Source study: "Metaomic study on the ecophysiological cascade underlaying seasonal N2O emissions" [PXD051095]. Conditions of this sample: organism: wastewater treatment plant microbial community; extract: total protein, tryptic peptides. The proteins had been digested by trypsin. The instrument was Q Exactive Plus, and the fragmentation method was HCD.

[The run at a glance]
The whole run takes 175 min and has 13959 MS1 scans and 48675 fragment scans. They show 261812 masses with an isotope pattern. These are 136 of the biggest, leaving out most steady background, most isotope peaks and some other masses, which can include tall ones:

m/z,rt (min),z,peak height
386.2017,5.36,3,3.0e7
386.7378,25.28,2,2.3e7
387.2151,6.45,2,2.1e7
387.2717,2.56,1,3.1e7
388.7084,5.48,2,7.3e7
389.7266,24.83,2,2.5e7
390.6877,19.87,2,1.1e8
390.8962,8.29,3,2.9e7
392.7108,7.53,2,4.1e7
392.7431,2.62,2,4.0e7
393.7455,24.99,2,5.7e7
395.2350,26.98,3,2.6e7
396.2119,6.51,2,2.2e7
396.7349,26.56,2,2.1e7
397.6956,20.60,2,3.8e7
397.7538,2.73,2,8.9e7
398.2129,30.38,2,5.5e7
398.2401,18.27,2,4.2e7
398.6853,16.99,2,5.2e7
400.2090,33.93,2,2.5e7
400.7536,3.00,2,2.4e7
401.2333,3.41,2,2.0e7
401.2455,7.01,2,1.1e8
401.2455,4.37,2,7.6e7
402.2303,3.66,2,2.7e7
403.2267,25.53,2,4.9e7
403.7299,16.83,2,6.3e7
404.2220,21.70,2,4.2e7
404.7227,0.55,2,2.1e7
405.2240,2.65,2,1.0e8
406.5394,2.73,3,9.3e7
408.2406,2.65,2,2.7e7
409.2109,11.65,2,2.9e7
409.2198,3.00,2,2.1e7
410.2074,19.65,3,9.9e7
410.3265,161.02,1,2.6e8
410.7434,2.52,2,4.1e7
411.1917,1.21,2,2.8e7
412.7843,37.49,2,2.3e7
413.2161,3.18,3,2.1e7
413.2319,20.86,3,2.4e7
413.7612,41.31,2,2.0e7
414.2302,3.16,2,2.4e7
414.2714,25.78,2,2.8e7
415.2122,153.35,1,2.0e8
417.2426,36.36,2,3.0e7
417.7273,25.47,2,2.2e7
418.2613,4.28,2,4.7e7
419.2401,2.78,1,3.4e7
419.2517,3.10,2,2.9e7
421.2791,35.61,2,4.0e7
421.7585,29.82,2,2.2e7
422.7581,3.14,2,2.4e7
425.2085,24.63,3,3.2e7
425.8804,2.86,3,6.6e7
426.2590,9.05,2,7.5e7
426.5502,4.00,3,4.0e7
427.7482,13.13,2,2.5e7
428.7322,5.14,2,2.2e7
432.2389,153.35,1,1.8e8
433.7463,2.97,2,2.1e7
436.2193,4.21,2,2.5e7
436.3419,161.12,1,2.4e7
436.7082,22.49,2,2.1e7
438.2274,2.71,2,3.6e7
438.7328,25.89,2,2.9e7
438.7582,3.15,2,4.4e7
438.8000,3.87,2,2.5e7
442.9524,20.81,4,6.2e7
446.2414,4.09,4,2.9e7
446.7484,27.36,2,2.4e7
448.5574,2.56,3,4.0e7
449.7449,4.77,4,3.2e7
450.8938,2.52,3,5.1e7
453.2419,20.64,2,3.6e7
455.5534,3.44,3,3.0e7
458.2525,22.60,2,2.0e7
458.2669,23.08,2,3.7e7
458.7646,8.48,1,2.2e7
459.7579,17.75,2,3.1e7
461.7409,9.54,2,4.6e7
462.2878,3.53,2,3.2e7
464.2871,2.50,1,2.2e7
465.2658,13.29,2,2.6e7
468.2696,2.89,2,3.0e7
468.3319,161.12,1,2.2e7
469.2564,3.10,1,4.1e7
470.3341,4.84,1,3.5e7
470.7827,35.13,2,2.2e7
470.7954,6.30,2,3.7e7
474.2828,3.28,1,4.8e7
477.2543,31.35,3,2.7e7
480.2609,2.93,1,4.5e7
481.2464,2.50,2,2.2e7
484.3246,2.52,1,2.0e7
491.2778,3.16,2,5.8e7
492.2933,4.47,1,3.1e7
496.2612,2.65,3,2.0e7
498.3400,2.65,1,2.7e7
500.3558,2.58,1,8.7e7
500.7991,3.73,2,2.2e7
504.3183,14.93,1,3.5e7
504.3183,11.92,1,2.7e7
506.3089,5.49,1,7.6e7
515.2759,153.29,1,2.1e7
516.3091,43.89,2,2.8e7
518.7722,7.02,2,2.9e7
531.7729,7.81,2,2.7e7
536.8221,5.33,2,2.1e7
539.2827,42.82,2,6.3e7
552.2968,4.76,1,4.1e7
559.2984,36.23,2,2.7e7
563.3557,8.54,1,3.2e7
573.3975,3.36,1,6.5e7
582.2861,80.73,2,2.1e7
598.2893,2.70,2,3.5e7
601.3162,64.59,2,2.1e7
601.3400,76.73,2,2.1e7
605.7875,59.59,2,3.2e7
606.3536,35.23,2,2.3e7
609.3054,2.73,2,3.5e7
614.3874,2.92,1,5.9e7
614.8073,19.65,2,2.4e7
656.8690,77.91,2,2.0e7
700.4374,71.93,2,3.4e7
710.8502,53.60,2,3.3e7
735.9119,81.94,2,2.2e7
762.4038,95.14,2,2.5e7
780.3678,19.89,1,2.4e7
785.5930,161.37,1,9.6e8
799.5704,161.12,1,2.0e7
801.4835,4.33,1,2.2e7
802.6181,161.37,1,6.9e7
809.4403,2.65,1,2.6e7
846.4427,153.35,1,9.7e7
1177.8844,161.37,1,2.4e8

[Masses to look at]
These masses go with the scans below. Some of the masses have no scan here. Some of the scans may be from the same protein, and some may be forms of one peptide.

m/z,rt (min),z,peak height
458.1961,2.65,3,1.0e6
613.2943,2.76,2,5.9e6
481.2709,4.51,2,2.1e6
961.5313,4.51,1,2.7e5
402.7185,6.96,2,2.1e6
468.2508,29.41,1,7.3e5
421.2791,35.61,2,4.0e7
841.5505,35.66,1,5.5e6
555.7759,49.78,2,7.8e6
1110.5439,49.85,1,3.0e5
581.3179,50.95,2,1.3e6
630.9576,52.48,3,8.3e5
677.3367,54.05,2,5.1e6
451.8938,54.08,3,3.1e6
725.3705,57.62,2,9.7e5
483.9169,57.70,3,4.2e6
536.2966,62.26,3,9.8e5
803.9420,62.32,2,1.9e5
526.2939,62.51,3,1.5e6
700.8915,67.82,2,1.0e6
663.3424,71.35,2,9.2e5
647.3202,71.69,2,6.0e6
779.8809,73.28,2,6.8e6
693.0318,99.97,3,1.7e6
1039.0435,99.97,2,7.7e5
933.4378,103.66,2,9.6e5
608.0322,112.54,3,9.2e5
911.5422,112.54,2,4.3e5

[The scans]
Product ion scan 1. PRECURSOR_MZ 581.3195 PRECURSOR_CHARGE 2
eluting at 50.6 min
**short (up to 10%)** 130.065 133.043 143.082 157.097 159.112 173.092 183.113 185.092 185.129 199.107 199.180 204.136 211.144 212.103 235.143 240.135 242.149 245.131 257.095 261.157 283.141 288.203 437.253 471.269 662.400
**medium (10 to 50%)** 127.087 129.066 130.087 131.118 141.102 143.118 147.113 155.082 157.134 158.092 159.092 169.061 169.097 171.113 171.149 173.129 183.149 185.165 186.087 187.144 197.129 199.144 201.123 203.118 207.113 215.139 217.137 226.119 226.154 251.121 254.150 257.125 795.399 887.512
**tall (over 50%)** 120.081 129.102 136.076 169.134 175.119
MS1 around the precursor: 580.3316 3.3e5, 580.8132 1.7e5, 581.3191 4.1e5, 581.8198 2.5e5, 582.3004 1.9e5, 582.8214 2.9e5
Ions assigned: a2+ at 127.087; imm Y at 136.076; b2+ at 155.082; y1-NH3+ at 158.092; y1+ at 175.119; VAA internal at 242.149; y3+ at 437.253; y7+ at 795.399
Peptide candidates:
#1 GPIVAATDYVR (85%)
Source protein: a variant or close relative of Pyruvate dehydrogenase E1 component (ACCUM_3067, A0A5S4EPV7, Candidatus Accumulibacter)

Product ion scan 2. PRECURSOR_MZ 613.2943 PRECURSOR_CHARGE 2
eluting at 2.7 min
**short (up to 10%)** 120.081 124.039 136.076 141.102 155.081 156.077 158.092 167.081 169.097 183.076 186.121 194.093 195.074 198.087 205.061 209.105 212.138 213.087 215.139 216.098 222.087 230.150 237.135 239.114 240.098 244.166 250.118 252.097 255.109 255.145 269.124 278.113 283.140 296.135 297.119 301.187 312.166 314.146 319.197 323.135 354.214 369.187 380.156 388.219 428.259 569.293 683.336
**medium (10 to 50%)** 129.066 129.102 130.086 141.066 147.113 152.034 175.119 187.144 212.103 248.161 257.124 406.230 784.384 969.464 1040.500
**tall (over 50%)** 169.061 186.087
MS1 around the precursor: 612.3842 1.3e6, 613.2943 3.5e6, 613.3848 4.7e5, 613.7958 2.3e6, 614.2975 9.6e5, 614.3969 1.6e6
Ions assigned: AG internal at 129.066; y1-H2O+ at 129.102; y1-NH3+ at 130.086; imm Y at 136.076; y1+ at 147.113; a2+ at 158.092; b2-NH3+ at 169.061; b2+ at 186.087; TN-H2O internal at 198.087; TN internal at 216.098; b3-H2O+ at 239.114; b3-NH3+ at 240.098; NY-CO internal at 250.118; b3+ at 257.124; NY internal at 278.113; b4-H2O+ at 296.135; b4-NH3+ at 297.119; y3-H2O+ at 301.187; b4+ at 314.146; y3+ at 319.197; y4-H2O+ at 388.219; y4+ at 406.230; y5+ at 569.293; y6+ at 683.336; y7+ at 784.384; y9+ at 969.464; y10+ at 1040.500
Peptide candidates:
#1 GQAGQTNYSTAK (70%)

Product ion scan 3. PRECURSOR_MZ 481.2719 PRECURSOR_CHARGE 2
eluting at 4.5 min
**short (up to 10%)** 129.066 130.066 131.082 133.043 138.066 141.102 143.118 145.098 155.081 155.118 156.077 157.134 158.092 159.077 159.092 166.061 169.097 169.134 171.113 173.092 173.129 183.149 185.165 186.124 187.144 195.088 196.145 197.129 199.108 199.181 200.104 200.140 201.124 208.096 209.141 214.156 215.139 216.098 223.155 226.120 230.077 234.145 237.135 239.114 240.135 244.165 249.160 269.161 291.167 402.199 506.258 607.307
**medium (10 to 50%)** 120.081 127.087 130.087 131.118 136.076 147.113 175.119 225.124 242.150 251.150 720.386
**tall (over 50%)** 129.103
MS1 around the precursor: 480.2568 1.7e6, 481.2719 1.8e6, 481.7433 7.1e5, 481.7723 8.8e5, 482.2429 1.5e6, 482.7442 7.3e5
Ions assigned: y1-H2O+ at 129.103; y1-NH3+ at 130.087; y1+ at 147.113; a2+ at 214.156; b2-NH3+ at 225.124; y2+ at 234.145; b2+ at 242.150; y3+ at 291.167; y4-NH3+ at 402.199; y5+ at 506.258; y6+ at 607.307; y7+ at 720.386
Peptide candidates:
#1 IQITSQGSK (85%)
Source protein: Putative glucose-6-phosphate 1-epimerase (SAMN05216406_10258, A0A1H2DP49, Nitrosomonas ureae)

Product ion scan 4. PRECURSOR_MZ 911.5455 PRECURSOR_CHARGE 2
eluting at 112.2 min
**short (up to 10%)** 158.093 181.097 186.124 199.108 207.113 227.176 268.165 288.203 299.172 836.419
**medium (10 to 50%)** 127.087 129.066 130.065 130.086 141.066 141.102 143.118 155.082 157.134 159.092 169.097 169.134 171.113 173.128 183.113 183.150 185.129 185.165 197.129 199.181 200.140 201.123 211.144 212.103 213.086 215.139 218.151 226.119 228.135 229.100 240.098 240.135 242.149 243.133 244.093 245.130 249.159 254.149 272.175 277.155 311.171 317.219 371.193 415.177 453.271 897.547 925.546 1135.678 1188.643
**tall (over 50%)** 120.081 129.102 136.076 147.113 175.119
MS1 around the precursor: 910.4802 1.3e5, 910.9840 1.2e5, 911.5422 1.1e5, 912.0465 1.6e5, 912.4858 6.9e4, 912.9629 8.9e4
Ions assigned: y1-H2O+ at 129.102; y1-NH3+ at 130.086; y1+ at 147.113; a2+ at 173.128; b2-H2O+ at 183.113; y2-H2O+ at 200.140; b2+ at 201.123; y2+ at 218.151; y3+ at 317.219; y8+ at 897.547; b8+ at 925.546; b10+ at 1135.678
Peptide candidates:
#1 ISNIRDLLPILEQVAK (90%)
Source protein: Chaperonin GroEL (groL, A0ABX1TY80, Candidatus Accumulibacter)

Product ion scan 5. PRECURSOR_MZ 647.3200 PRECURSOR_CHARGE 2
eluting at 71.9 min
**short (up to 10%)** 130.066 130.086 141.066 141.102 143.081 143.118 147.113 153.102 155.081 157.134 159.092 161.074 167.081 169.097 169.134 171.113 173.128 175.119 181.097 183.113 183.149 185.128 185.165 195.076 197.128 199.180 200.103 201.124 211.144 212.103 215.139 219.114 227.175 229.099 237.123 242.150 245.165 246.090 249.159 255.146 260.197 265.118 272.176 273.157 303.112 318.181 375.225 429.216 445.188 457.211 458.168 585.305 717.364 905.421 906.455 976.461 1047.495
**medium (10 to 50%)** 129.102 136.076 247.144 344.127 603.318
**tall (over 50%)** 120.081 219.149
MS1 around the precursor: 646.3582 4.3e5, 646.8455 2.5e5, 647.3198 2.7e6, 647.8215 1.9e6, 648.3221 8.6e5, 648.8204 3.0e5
Ions assigned: imm F at 120.081; y1-H2O+ at 129.102; y1-NH3+ at 130.086; AA internal at 143.081; VA-CO internal at 143.118; y1+ at 147.113; VA internal at 171.113; AAG internal at 200.103; NP internal at 212.103; a2+ at 219.149; PM internal at 229.099; VAA internal at 242.150; MN internal at 246.090; b2+ at 247.144; y2+ at 260.197; GMN internal at 303.112; b3+ at 318.181; PMD internal at 344.127; y3+ at 375.225; PMDL internal at 457.211; NPMD internal at 458.168; y5-H2O+ at 585.305; y5+ at 603.318; y6+ at 717.364; y8+ at 905.421; y9+ at 976.461; y10+ at 1047.495
Peptide candidates:
#1 FVAAGMNPMDLK (99%)
Source protein: Chaperonin GroEL (groL, A0ABX1TY80, Candidatus Accumulibacter)

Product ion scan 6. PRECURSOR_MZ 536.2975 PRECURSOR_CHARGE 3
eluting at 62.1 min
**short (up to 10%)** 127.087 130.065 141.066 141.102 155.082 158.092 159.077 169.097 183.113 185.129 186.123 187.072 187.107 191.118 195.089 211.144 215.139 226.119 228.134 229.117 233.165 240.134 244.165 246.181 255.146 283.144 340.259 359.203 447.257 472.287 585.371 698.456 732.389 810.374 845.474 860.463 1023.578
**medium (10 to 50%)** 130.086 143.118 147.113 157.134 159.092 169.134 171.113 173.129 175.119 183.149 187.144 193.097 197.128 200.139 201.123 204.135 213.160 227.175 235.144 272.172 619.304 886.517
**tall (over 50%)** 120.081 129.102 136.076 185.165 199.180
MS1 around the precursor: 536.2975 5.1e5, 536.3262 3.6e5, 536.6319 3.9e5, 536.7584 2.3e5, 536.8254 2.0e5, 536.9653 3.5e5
Ions assigned: y1-NH3+ at 158.092; y1+ at 175.119; a2+ at 185.165; b2+ at 213.160; y4-NH3++ at 228.134; y2-NH3+ at 255.146; y2+ at 272.172; y3+ at 359.203; y4+ at 472.287; y5+ at 585.371; y6+ at 698.456; y8+ at 886.517; y9+ at 1023.578
Peptide candidates:
#1 VLGGEGAHGMLILSPR (99%)
Source protein: a variant or close relative of phosphoserine transaminase (ACCUM_1143, A0A5S4FCJ7, Candidatus Accumulibacter)

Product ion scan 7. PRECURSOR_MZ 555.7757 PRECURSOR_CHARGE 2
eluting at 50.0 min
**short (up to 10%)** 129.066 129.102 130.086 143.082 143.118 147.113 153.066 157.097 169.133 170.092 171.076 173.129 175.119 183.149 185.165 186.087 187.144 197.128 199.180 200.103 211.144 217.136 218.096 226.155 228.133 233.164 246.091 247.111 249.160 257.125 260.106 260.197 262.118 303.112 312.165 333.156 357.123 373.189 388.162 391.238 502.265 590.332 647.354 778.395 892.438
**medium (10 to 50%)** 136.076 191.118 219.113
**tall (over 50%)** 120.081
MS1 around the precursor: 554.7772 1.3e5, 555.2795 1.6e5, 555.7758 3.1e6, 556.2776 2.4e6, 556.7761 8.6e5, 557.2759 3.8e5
Ions assigned: imm F at 120.081; GA internal at 129.066; y1-H2O+ at 129.102; y1-NH3+ at 130.086; y1+ at 147.113; AN internal at 186.087; a2+ at 191.118; AQ internal at 200.103; NM-CO internal at 218.096; b2+ at 219.113; NM internal at 246.091; GAQ internal at 257.125; QM internal at 260.106; y2+ at 260.197; NMG internal at 303.112; b3+ at 333.156; QML internal at 373.189; MGAQ internal at 388.162; y3+ at 391.238; y4-NH3+ at 502.265; y5+ at 590.332; y6+ at 647.354; y7+ at 778.395; y8+ at 892.438
Peptide candidates:
#1 FANMGAQMLK (99%)
Source protein: Chaperonin GroEL (groL, A0ABX1TY80, Candidatus Accumulibacter)

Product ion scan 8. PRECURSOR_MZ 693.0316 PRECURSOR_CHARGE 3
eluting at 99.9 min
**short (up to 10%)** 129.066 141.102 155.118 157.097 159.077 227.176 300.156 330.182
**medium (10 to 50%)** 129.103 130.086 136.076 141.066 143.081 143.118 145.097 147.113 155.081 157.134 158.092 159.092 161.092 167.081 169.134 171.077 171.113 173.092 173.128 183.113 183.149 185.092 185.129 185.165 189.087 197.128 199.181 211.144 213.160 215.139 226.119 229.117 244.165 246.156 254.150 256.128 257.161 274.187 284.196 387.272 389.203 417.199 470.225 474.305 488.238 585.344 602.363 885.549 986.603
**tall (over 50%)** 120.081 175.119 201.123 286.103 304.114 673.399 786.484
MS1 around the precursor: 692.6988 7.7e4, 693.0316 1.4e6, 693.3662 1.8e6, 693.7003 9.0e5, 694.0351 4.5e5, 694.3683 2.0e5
Ions assigned: AG internal at 129.066; GT-H2O internal at 141.066; TA-CO internal at 145.097; TA-H2O internal at 155.081; IA-CO internal at 157.134; y1-NH3+ at 158.092; GT internal at 159.077; a2+ at 161.092; b2-H2O+ at 171.077; TA internal at 173.092; TV-CO internal at 173.128; y1+ at 175.119; TV-H2O internal at 183.113; IA internal at 185.129; VL-CO internal at 185.165; b2+ at 189.087; TV internal at 201.123; VL internal at 213.160; DI internal at 229.117; y2-NH3+ at 257.161; y2+ at 274.187; VLA internal at 284.196; b3-H2O+ at 286.103; DIA internal at 300.156; b3+ at 304.114; y3+ at 387.272; a4+ at 389.203; b4+ at 417.199; b5-H2O+ at 470.225; y4+ at 474.305; b5+ at 488.238; y5+ at 602.363; y6+ at 673.399; y7+ at 786.484; y8+ at 885.549; y9+ at 986.603
Peptide candidates:
#1 TSDIAGDGTTTATVLAQSIVR (99%)
Source protein: a variant or close relative of Chaperonin GroEL (groL, A0ABX1TY80, Candidatus Accumulibacter)

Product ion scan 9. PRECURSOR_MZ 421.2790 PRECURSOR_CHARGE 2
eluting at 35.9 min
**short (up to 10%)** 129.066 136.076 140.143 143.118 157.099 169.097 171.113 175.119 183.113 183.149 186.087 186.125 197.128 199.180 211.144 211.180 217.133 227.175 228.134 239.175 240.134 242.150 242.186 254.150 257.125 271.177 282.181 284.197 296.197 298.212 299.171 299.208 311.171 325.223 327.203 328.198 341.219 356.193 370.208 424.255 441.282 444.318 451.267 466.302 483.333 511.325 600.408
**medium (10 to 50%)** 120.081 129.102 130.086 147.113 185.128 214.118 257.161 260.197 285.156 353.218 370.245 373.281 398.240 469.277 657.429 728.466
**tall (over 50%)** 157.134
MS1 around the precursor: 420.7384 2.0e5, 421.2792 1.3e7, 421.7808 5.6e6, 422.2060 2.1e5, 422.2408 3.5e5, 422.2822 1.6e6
Ions assigned: AG internal at 129.066; y1-H2O+ at 129.102; y1-NH3+ at 130.086; VA-CO internal at 143.118; y1+ at 147.113; GV internal at 157.099; a2+ at 157.134; VA internal at 171.113; b2+ at 185.128; AGG internal at 186.087; LI-CO internal at 199.180; GGV internal at 214.118; LI internal at 227.175; GVA internal at 228.134; b3+ at 242.150; y2-H2O+ at 242.186; y2+ at 260.197; a4+ at 271.177; VAL internal at 284.197; AGGV internal at 285.156; ALI internal at 298.212; b4+ at 299.171; GVAL internal at 341.219; a5+ at 370.245; y3+ at 373.281; b5+ at 398.240; a6+ at 441.282; y4+ at 444.318; b6-H2O+ at 451.267; b6+ at 469.277; y6+ at 600.408; y7+ at 657.429; y8+ at 728.466
Peptide candidates:
#1 LAGGVALIK (99%)
Source protein: Chaperonin GroEL (groL, A0ABX1TY80, Candidatus Accumulibacter)

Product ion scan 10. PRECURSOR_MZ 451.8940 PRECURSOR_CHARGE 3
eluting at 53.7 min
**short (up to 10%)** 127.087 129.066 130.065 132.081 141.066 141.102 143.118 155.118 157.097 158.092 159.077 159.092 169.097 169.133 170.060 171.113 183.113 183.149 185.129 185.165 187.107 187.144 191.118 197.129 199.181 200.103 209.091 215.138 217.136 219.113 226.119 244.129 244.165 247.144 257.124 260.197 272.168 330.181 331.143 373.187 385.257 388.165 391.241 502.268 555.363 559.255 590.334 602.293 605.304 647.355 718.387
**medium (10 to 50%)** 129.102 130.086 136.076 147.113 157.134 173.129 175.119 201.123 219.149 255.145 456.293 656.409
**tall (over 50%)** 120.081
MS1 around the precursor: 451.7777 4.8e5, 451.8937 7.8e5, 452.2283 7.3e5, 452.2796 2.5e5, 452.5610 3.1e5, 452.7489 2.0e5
Compared with scan 7, the neutral mass is about 243.12 Da heavier. Recurring here: that scan's y1+, y2+, y3+, y5+ and y6+.
Ions assigned: imm F at 120.081; y1-H2O+ at 129.102; y1-NH3+ at 130.086; y1+ at 147.113; b2-H2O+ at 226.119; b2+ at 244.129; GAQ internal at 257.124; y2+ at 260.197; AQM internal at 331.143; b3-H2O+ at 373.187; MGAQ internal at 388.165; y3+ at 391.241; y4-NH3+ at 502.268; b5-NH3+ at 559.255; y5+ at 590.334; y6+ at 647.355
Peptide candidates:
#1 DKFANMGAQMLK (99%)
Source protein: Chaperonin GroEL (groL, A0ABX1TY80, Candidatus Accumulibacter)

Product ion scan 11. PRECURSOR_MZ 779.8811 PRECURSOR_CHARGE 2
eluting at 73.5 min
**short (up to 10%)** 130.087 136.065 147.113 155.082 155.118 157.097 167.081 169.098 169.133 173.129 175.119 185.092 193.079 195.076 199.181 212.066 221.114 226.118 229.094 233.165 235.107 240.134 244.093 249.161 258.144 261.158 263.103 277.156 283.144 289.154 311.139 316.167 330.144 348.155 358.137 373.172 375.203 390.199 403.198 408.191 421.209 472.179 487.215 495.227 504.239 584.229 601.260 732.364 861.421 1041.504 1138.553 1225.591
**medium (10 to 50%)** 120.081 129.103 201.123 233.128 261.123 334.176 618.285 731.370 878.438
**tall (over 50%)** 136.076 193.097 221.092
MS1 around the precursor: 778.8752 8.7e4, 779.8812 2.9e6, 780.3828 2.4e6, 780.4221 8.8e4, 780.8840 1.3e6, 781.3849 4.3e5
Ions assigned: imm F at 120.081; y1-H2O+ at 129.103; y1-NH3+ at 130.087; imm Y at 136.076; y1+ at 147.113; SP-CO internal at 157.097; SP-H2O internal at 167.081; LS-CO internal at 173.129; SP internal at 185.092; a2+ at 193.097; LS internal at 201.123; b2+ at 221.092; NN internal at 229.094; PY-CO internal at 233.128; FI-CO internal at 233.165; NE internal at 244.093; YL-CO internal at 249.161; y2-H2O+ at 258.144; PY internal at 261.123; FI internal at 261.158; YL internal at 277.156; YF-CO internal at 283.144; YF internal at 311.139; b3-H2O+ at 316.167; SPY-H2O internal at 330.144; b3+ at 334.176; SPY internal at 348.155; NNE internal at 358.137; y3-NH3+ at 373.172; FIN internal at 375.203; y3+ at 390.199; b4-H2O+ at 403.198; PYF internal at 408.191; b4+ at 421.209; NNNE internal at 472.179; y4-NH3+ at 487.215; SPYF internal at 495.227; y4+ at 504.239; y5-NH3+ at 601.260; y5+ at 618.285; y6+ at 731.370; y7-NH3+ at 861.421; y7+ at 878.438; y8+ at 1041.504; y9+ at 1138.553; y10+ at 1225.591
Peptide candidates:
#1 GYLSPYFINNNEK (99%)
Source protein: Chaperonin GroEL (groL, A0ABX1TY80, Candidatus Accumulibacter)

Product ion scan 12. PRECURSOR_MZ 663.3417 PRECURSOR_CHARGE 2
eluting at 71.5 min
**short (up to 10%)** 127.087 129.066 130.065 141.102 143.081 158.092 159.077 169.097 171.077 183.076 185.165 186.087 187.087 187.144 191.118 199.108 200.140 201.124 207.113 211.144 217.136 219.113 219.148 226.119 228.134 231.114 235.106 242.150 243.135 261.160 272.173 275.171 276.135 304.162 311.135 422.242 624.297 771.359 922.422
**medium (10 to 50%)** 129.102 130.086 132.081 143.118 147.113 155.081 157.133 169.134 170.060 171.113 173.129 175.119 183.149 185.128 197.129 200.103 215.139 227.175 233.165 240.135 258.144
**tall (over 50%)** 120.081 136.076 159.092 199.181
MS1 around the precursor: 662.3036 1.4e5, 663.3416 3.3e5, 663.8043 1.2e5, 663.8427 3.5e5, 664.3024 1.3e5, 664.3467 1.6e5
Ions assigned: imm F at 120.081; y1-H2O+ at 129.102; y1-NH3+ at 130.086; y1+ at 147.113; a2+ at 199.181; b2+ at 227.175; y2-NH3+ at 258.144; y2+ at 275.171; y3+ at 422.242; y5+ at 624.297; y6+ at 771.359
Peptide candidates:
#1 LLEAQFSDFQK (99%)
Source protein: Granule-associated-like protein (CRU78_06635, A0A6A7RSZ4, Candidatus Accumulibacter)

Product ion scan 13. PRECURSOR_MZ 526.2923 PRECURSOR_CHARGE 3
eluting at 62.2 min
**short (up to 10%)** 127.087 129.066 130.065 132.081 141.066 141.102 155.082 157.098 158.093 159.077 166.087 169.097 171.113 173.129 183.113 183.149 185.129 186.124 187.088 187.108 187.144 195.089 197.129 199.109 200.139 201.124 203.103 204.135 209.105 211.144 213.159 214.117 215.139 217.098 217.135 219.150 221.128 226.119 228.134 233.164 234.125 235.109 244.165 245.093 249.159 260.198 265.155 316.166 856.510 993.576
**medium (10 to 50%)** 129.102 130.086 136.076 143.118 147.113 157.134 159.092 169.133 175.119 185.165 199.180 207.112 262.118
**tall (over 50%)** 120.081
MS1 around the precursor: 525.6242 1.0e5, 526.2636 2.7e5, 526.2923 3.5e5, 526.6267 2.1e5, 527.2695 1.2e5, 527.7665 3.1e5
Ions assigned: y1-NH3+ at 158.093; y1+ at 175.119; a2+ at 185.165; b2+ at 213.159; y8+ at 856.510; y9+ at 993.576
Peptide candidates:
#1 VLGGEGAHGMLILGPR (60%)
Source protein: phosphoserine transaminase (ACCUM_1143, A0A5S4FCJ7, Candidatus Accumulibacter), if the peptide is right

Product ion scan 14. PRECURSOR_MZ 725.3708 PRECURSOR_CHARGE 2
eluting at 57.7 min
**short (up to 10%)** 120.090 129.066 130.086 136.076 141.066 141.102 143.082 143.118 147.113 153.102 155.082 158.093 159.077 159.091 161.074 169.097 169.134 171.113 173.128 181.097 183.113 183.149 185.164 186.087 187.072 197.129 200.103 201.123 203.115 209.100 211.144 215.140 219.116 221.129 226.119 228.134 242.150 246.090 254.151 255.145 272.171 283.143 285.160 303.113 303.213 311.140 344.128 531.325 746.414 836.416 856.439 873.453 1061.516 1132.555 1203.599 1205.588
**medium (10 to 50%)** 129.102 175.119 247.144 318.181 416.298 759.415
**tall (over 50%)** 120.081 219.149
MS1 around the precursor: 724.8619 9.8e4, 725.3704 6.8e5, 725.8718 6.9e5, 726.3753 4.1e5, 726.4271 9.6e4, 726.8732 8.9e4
Against scan 5, the neutral mass is about 156.10 Da heavier. Shared peaks include scan 5's b2+ and b3+. Moved by the same mass: scan 5's y1+ to 303.213 (y2+ here), y2+ to 416.298 (y3+ here), y3+ to 531.325 (y4+ here), y5+ to 759.415 (y6+ here), y6+ to 873.453 (y7+ here).
Ions assigned: imm F at 120.081; AG internal at 129.066; AA internal at 143.082; VA-CO internal at 143.118; y1-NH3+ at 158.093; VA internal at 171.113; y1+ at 175.119; AAG internal at 200.103; a2+ at 219.149; VAA internal at 242.150; MN internal at 246.090; b2+ at 247.144; GMN internal at 303.113; y2+ at 303.213; b3+ at 318.181; PMD internal at 344.128; y3+ at 416.298; y4+ at 531.325; y6+ at 759.415; y7-NH3+ at 856.439; y7+ at 873.453; y9+ at 1061.516; y10+ at 1132.555; y11+ at 1203.599
Peptide candidates:
#1 FVAAGMNPMDLKR (99%)
Source protein: Chaperonin GroEL (groL, A0ABX1TY80, Candidatus Accumulibacter)

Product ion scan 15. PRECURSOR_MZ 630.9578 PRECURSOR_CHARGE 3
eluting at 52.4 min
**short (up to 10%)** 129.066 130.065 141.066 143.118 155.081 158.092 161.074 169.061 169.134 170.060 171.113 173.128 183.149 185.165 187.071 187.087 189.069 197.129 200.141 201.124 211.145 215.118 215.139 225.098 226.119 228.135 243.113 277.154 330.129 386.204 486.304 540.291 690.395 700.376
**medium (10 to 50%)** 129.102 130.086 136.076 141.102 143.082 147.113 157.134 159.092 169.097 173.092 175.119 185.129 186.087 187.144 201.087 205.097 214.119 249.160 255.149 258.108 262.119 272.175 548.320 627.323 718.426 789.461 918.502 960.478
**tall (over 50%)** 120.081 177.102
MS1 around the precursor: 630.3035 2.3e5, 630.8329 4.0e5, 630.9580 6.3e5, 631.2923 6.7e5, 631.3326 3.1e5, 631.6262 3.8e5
Ions assigned: imm F at 120.081; y1-H2O+ at 129.102; y1-NH3+ at 130.086; y1+ at 147.113; a2+ at 177.102; b2-H2O+ at 187.087; b2+ at 205.097; AGE internal at 258.108; b3+ at 262.119; y3-NH3+ at 386.204; y4+ at 540.291; y5+ at 627.323
Peptide candidates:
#1 GFGMGQAGEAMNISHQQK (90%)
Source protein: a variant or close relative of Pyruvate dehydrogenase E1 component (ACCUM_3067, A0A5S4EPV7, Candidatus Accumulibacter)

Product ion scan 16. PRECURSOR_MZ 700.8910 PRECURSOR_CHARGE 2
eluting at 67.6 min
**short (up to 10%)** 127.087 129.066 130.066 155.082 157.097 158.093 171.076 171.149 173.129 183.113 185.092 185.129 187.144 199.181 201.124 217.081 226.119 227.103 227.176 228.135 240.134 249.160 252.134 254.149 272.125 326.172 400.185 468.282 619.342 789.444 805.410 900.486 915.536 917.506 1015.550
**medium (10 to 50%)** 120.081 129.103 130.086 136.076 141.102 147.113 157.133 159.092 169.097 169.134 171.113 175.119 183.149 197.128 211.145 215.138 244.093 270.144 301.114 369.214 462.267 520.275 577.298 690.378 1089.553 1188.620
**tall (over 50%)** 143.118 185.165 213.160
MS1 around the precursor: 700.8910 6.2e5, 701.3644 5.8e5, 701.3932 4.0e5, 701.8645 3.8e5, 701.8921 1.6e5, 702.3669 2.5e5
Ions assigned: y1-NH3+ at 158.093; y1+ at 175.119; a2+ at 185.165; b2+ at 213.160; VGD internal at 272.125; GDQ internal at 301.114; VGDQ internal at 400.185; y4+ at 462.267; y5+ at 577.298; y6+ at 690.378; y7+ at 789.444; y8-NH3+ at 900.486; y8+ at 917.506; y10+ at 1089.553; y11+ at 1188.620
Peptide candidates:
#1 IVVGDQVLDTSVR (99%)
Source protein: ATP synthase subunit delta (atpH, A0A5S4ENT6, Candidatus Accumulibacter)

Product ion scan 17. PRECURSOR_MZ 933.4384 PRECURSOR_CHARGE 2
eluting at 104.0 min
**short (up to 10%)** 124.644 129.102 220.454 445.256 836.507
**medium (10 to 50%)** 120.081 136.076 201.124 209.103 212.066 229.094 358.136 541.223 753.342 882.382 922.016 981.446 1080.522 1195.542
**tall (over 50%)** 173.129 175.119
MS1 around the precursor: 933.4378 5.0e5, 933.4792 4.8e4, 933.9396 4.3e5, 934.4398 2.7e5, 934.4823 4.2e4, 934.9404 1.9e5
Ions assigned: imm F at 120.081; a2+ at 173.129; y1+ at 175.119; b2+ at 201.124; NN internal at 229.094; NNE internal at 358.136; b5-NH3+ at 541.223; y6+ at 753.342; y7+ at 882.382; y8+ at 981.446; y9+ at 1080.522; y10+ at 1195.542
Peptide candidates:
#1 SLNNELDVVEGMQFDR (90%)
Source protein: Chaperonin GroEL (groL, A0ABX1TY80, Candidatus Accumulibacter)

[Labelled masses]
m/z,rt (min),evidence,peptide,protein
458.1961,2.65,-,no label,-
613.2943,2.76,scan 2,GQAGQTNYSTAK (uncertain),-
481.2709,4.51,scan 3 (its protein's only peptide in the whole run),IQITSQGSK,Putative glucose-6-phosphate 1-epimerase (A0A1H2DP49) (rests on one peptide)
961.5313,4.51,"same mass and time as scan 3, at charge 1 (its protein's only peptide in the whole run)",IQITSQGSK,Putative glucose-6-phosphate 1-epimerase (A0A1H2DP49) (rests on one peptide)
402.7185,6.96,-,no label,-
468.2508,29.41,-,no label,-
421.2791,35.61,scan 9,LAGGVALIK,groL
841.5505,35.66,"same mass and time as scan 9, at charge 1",LAGGVALIK,groL
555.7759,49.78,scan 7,FANMGAQMLK,groL
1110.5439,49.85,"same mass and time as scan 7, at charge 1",FANMGAQMLK,groL
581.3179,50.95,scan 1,GPIVAATDYVR,a variant or close relative of Pyruvate dehydrogenase E1 component (A0A5S4EPV7)
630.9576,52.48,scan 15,GFGMGQAGEAMNISHQQK,a variant or close relative of Pyruvate dehydrogenase E1 component (A0A5S4EPV7)
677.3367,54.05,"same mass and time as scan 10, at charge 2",DKFANMGAQMLK,groL
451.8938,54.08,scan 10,DKFANMGAQMLK,groL
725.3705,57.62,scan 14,FVAAGMNPMDLKR,groL
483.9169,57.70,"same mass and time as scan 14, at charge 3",FVAAGMNPMDLKR,groL
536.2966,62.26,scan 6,VLGGEGAHGMLILSPR,a variant or close relative of phosphoserine transaminase (A0A5S4FCJ7)
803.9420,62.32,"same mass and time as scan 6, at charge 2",VLGGEGAHGMLILSPR,a variant or close relative of phosphoserine transaminase (A0A5S4FCJ7)
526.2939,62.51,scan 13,VLGGEGAHGMLILGPR (uncertain),"phosphoserine transaminase (A0A5S4FCJ7), if the peptide is right"
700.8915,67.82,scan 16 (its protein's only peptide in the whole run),IVVGDQVLDTSVR,atpH (rests on one peptide)
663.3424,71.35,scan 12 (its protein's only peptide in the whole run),LLEAQFSDFQK,Granule-associated-like protein (A0A6A7RSZ4) (rests on one peptide)
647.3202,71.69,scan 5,FVAAGMNPMDLK,groL
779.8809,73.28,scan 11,GYLSPYFINNNEK,groL
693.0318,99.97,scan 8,TSDIAGDGTTTATVLAQSIVR,a variant or close relative of groL
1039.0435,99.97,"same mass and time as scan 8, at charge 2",TSDIAGDGTTTATVLAQSIVR,a variant or close relative of groL
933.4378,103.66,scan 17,SLNNELDVVEGMQFDR,groL
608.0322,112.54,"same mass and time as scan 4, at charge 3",ISNIRDLLPILEQVAK,groL
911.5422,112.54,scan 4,ISNIRDLLPILEQVAK,groL

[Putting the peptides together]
- Scans 1 and 15: 2 peptides of Pyruvate dehydrogenase E1 component (ACCUM_3067, A0A5S4EPV7, Candidatus Accumulibacter) or of its close relatives.
- Scans 4, 5, 7, 8, 9, 10, 11, 14 and 17: 9 peptides of Chaperonin GroEL (groL, A0ABX1TY80, Candidatus Accumulibacter) or of its close relatives.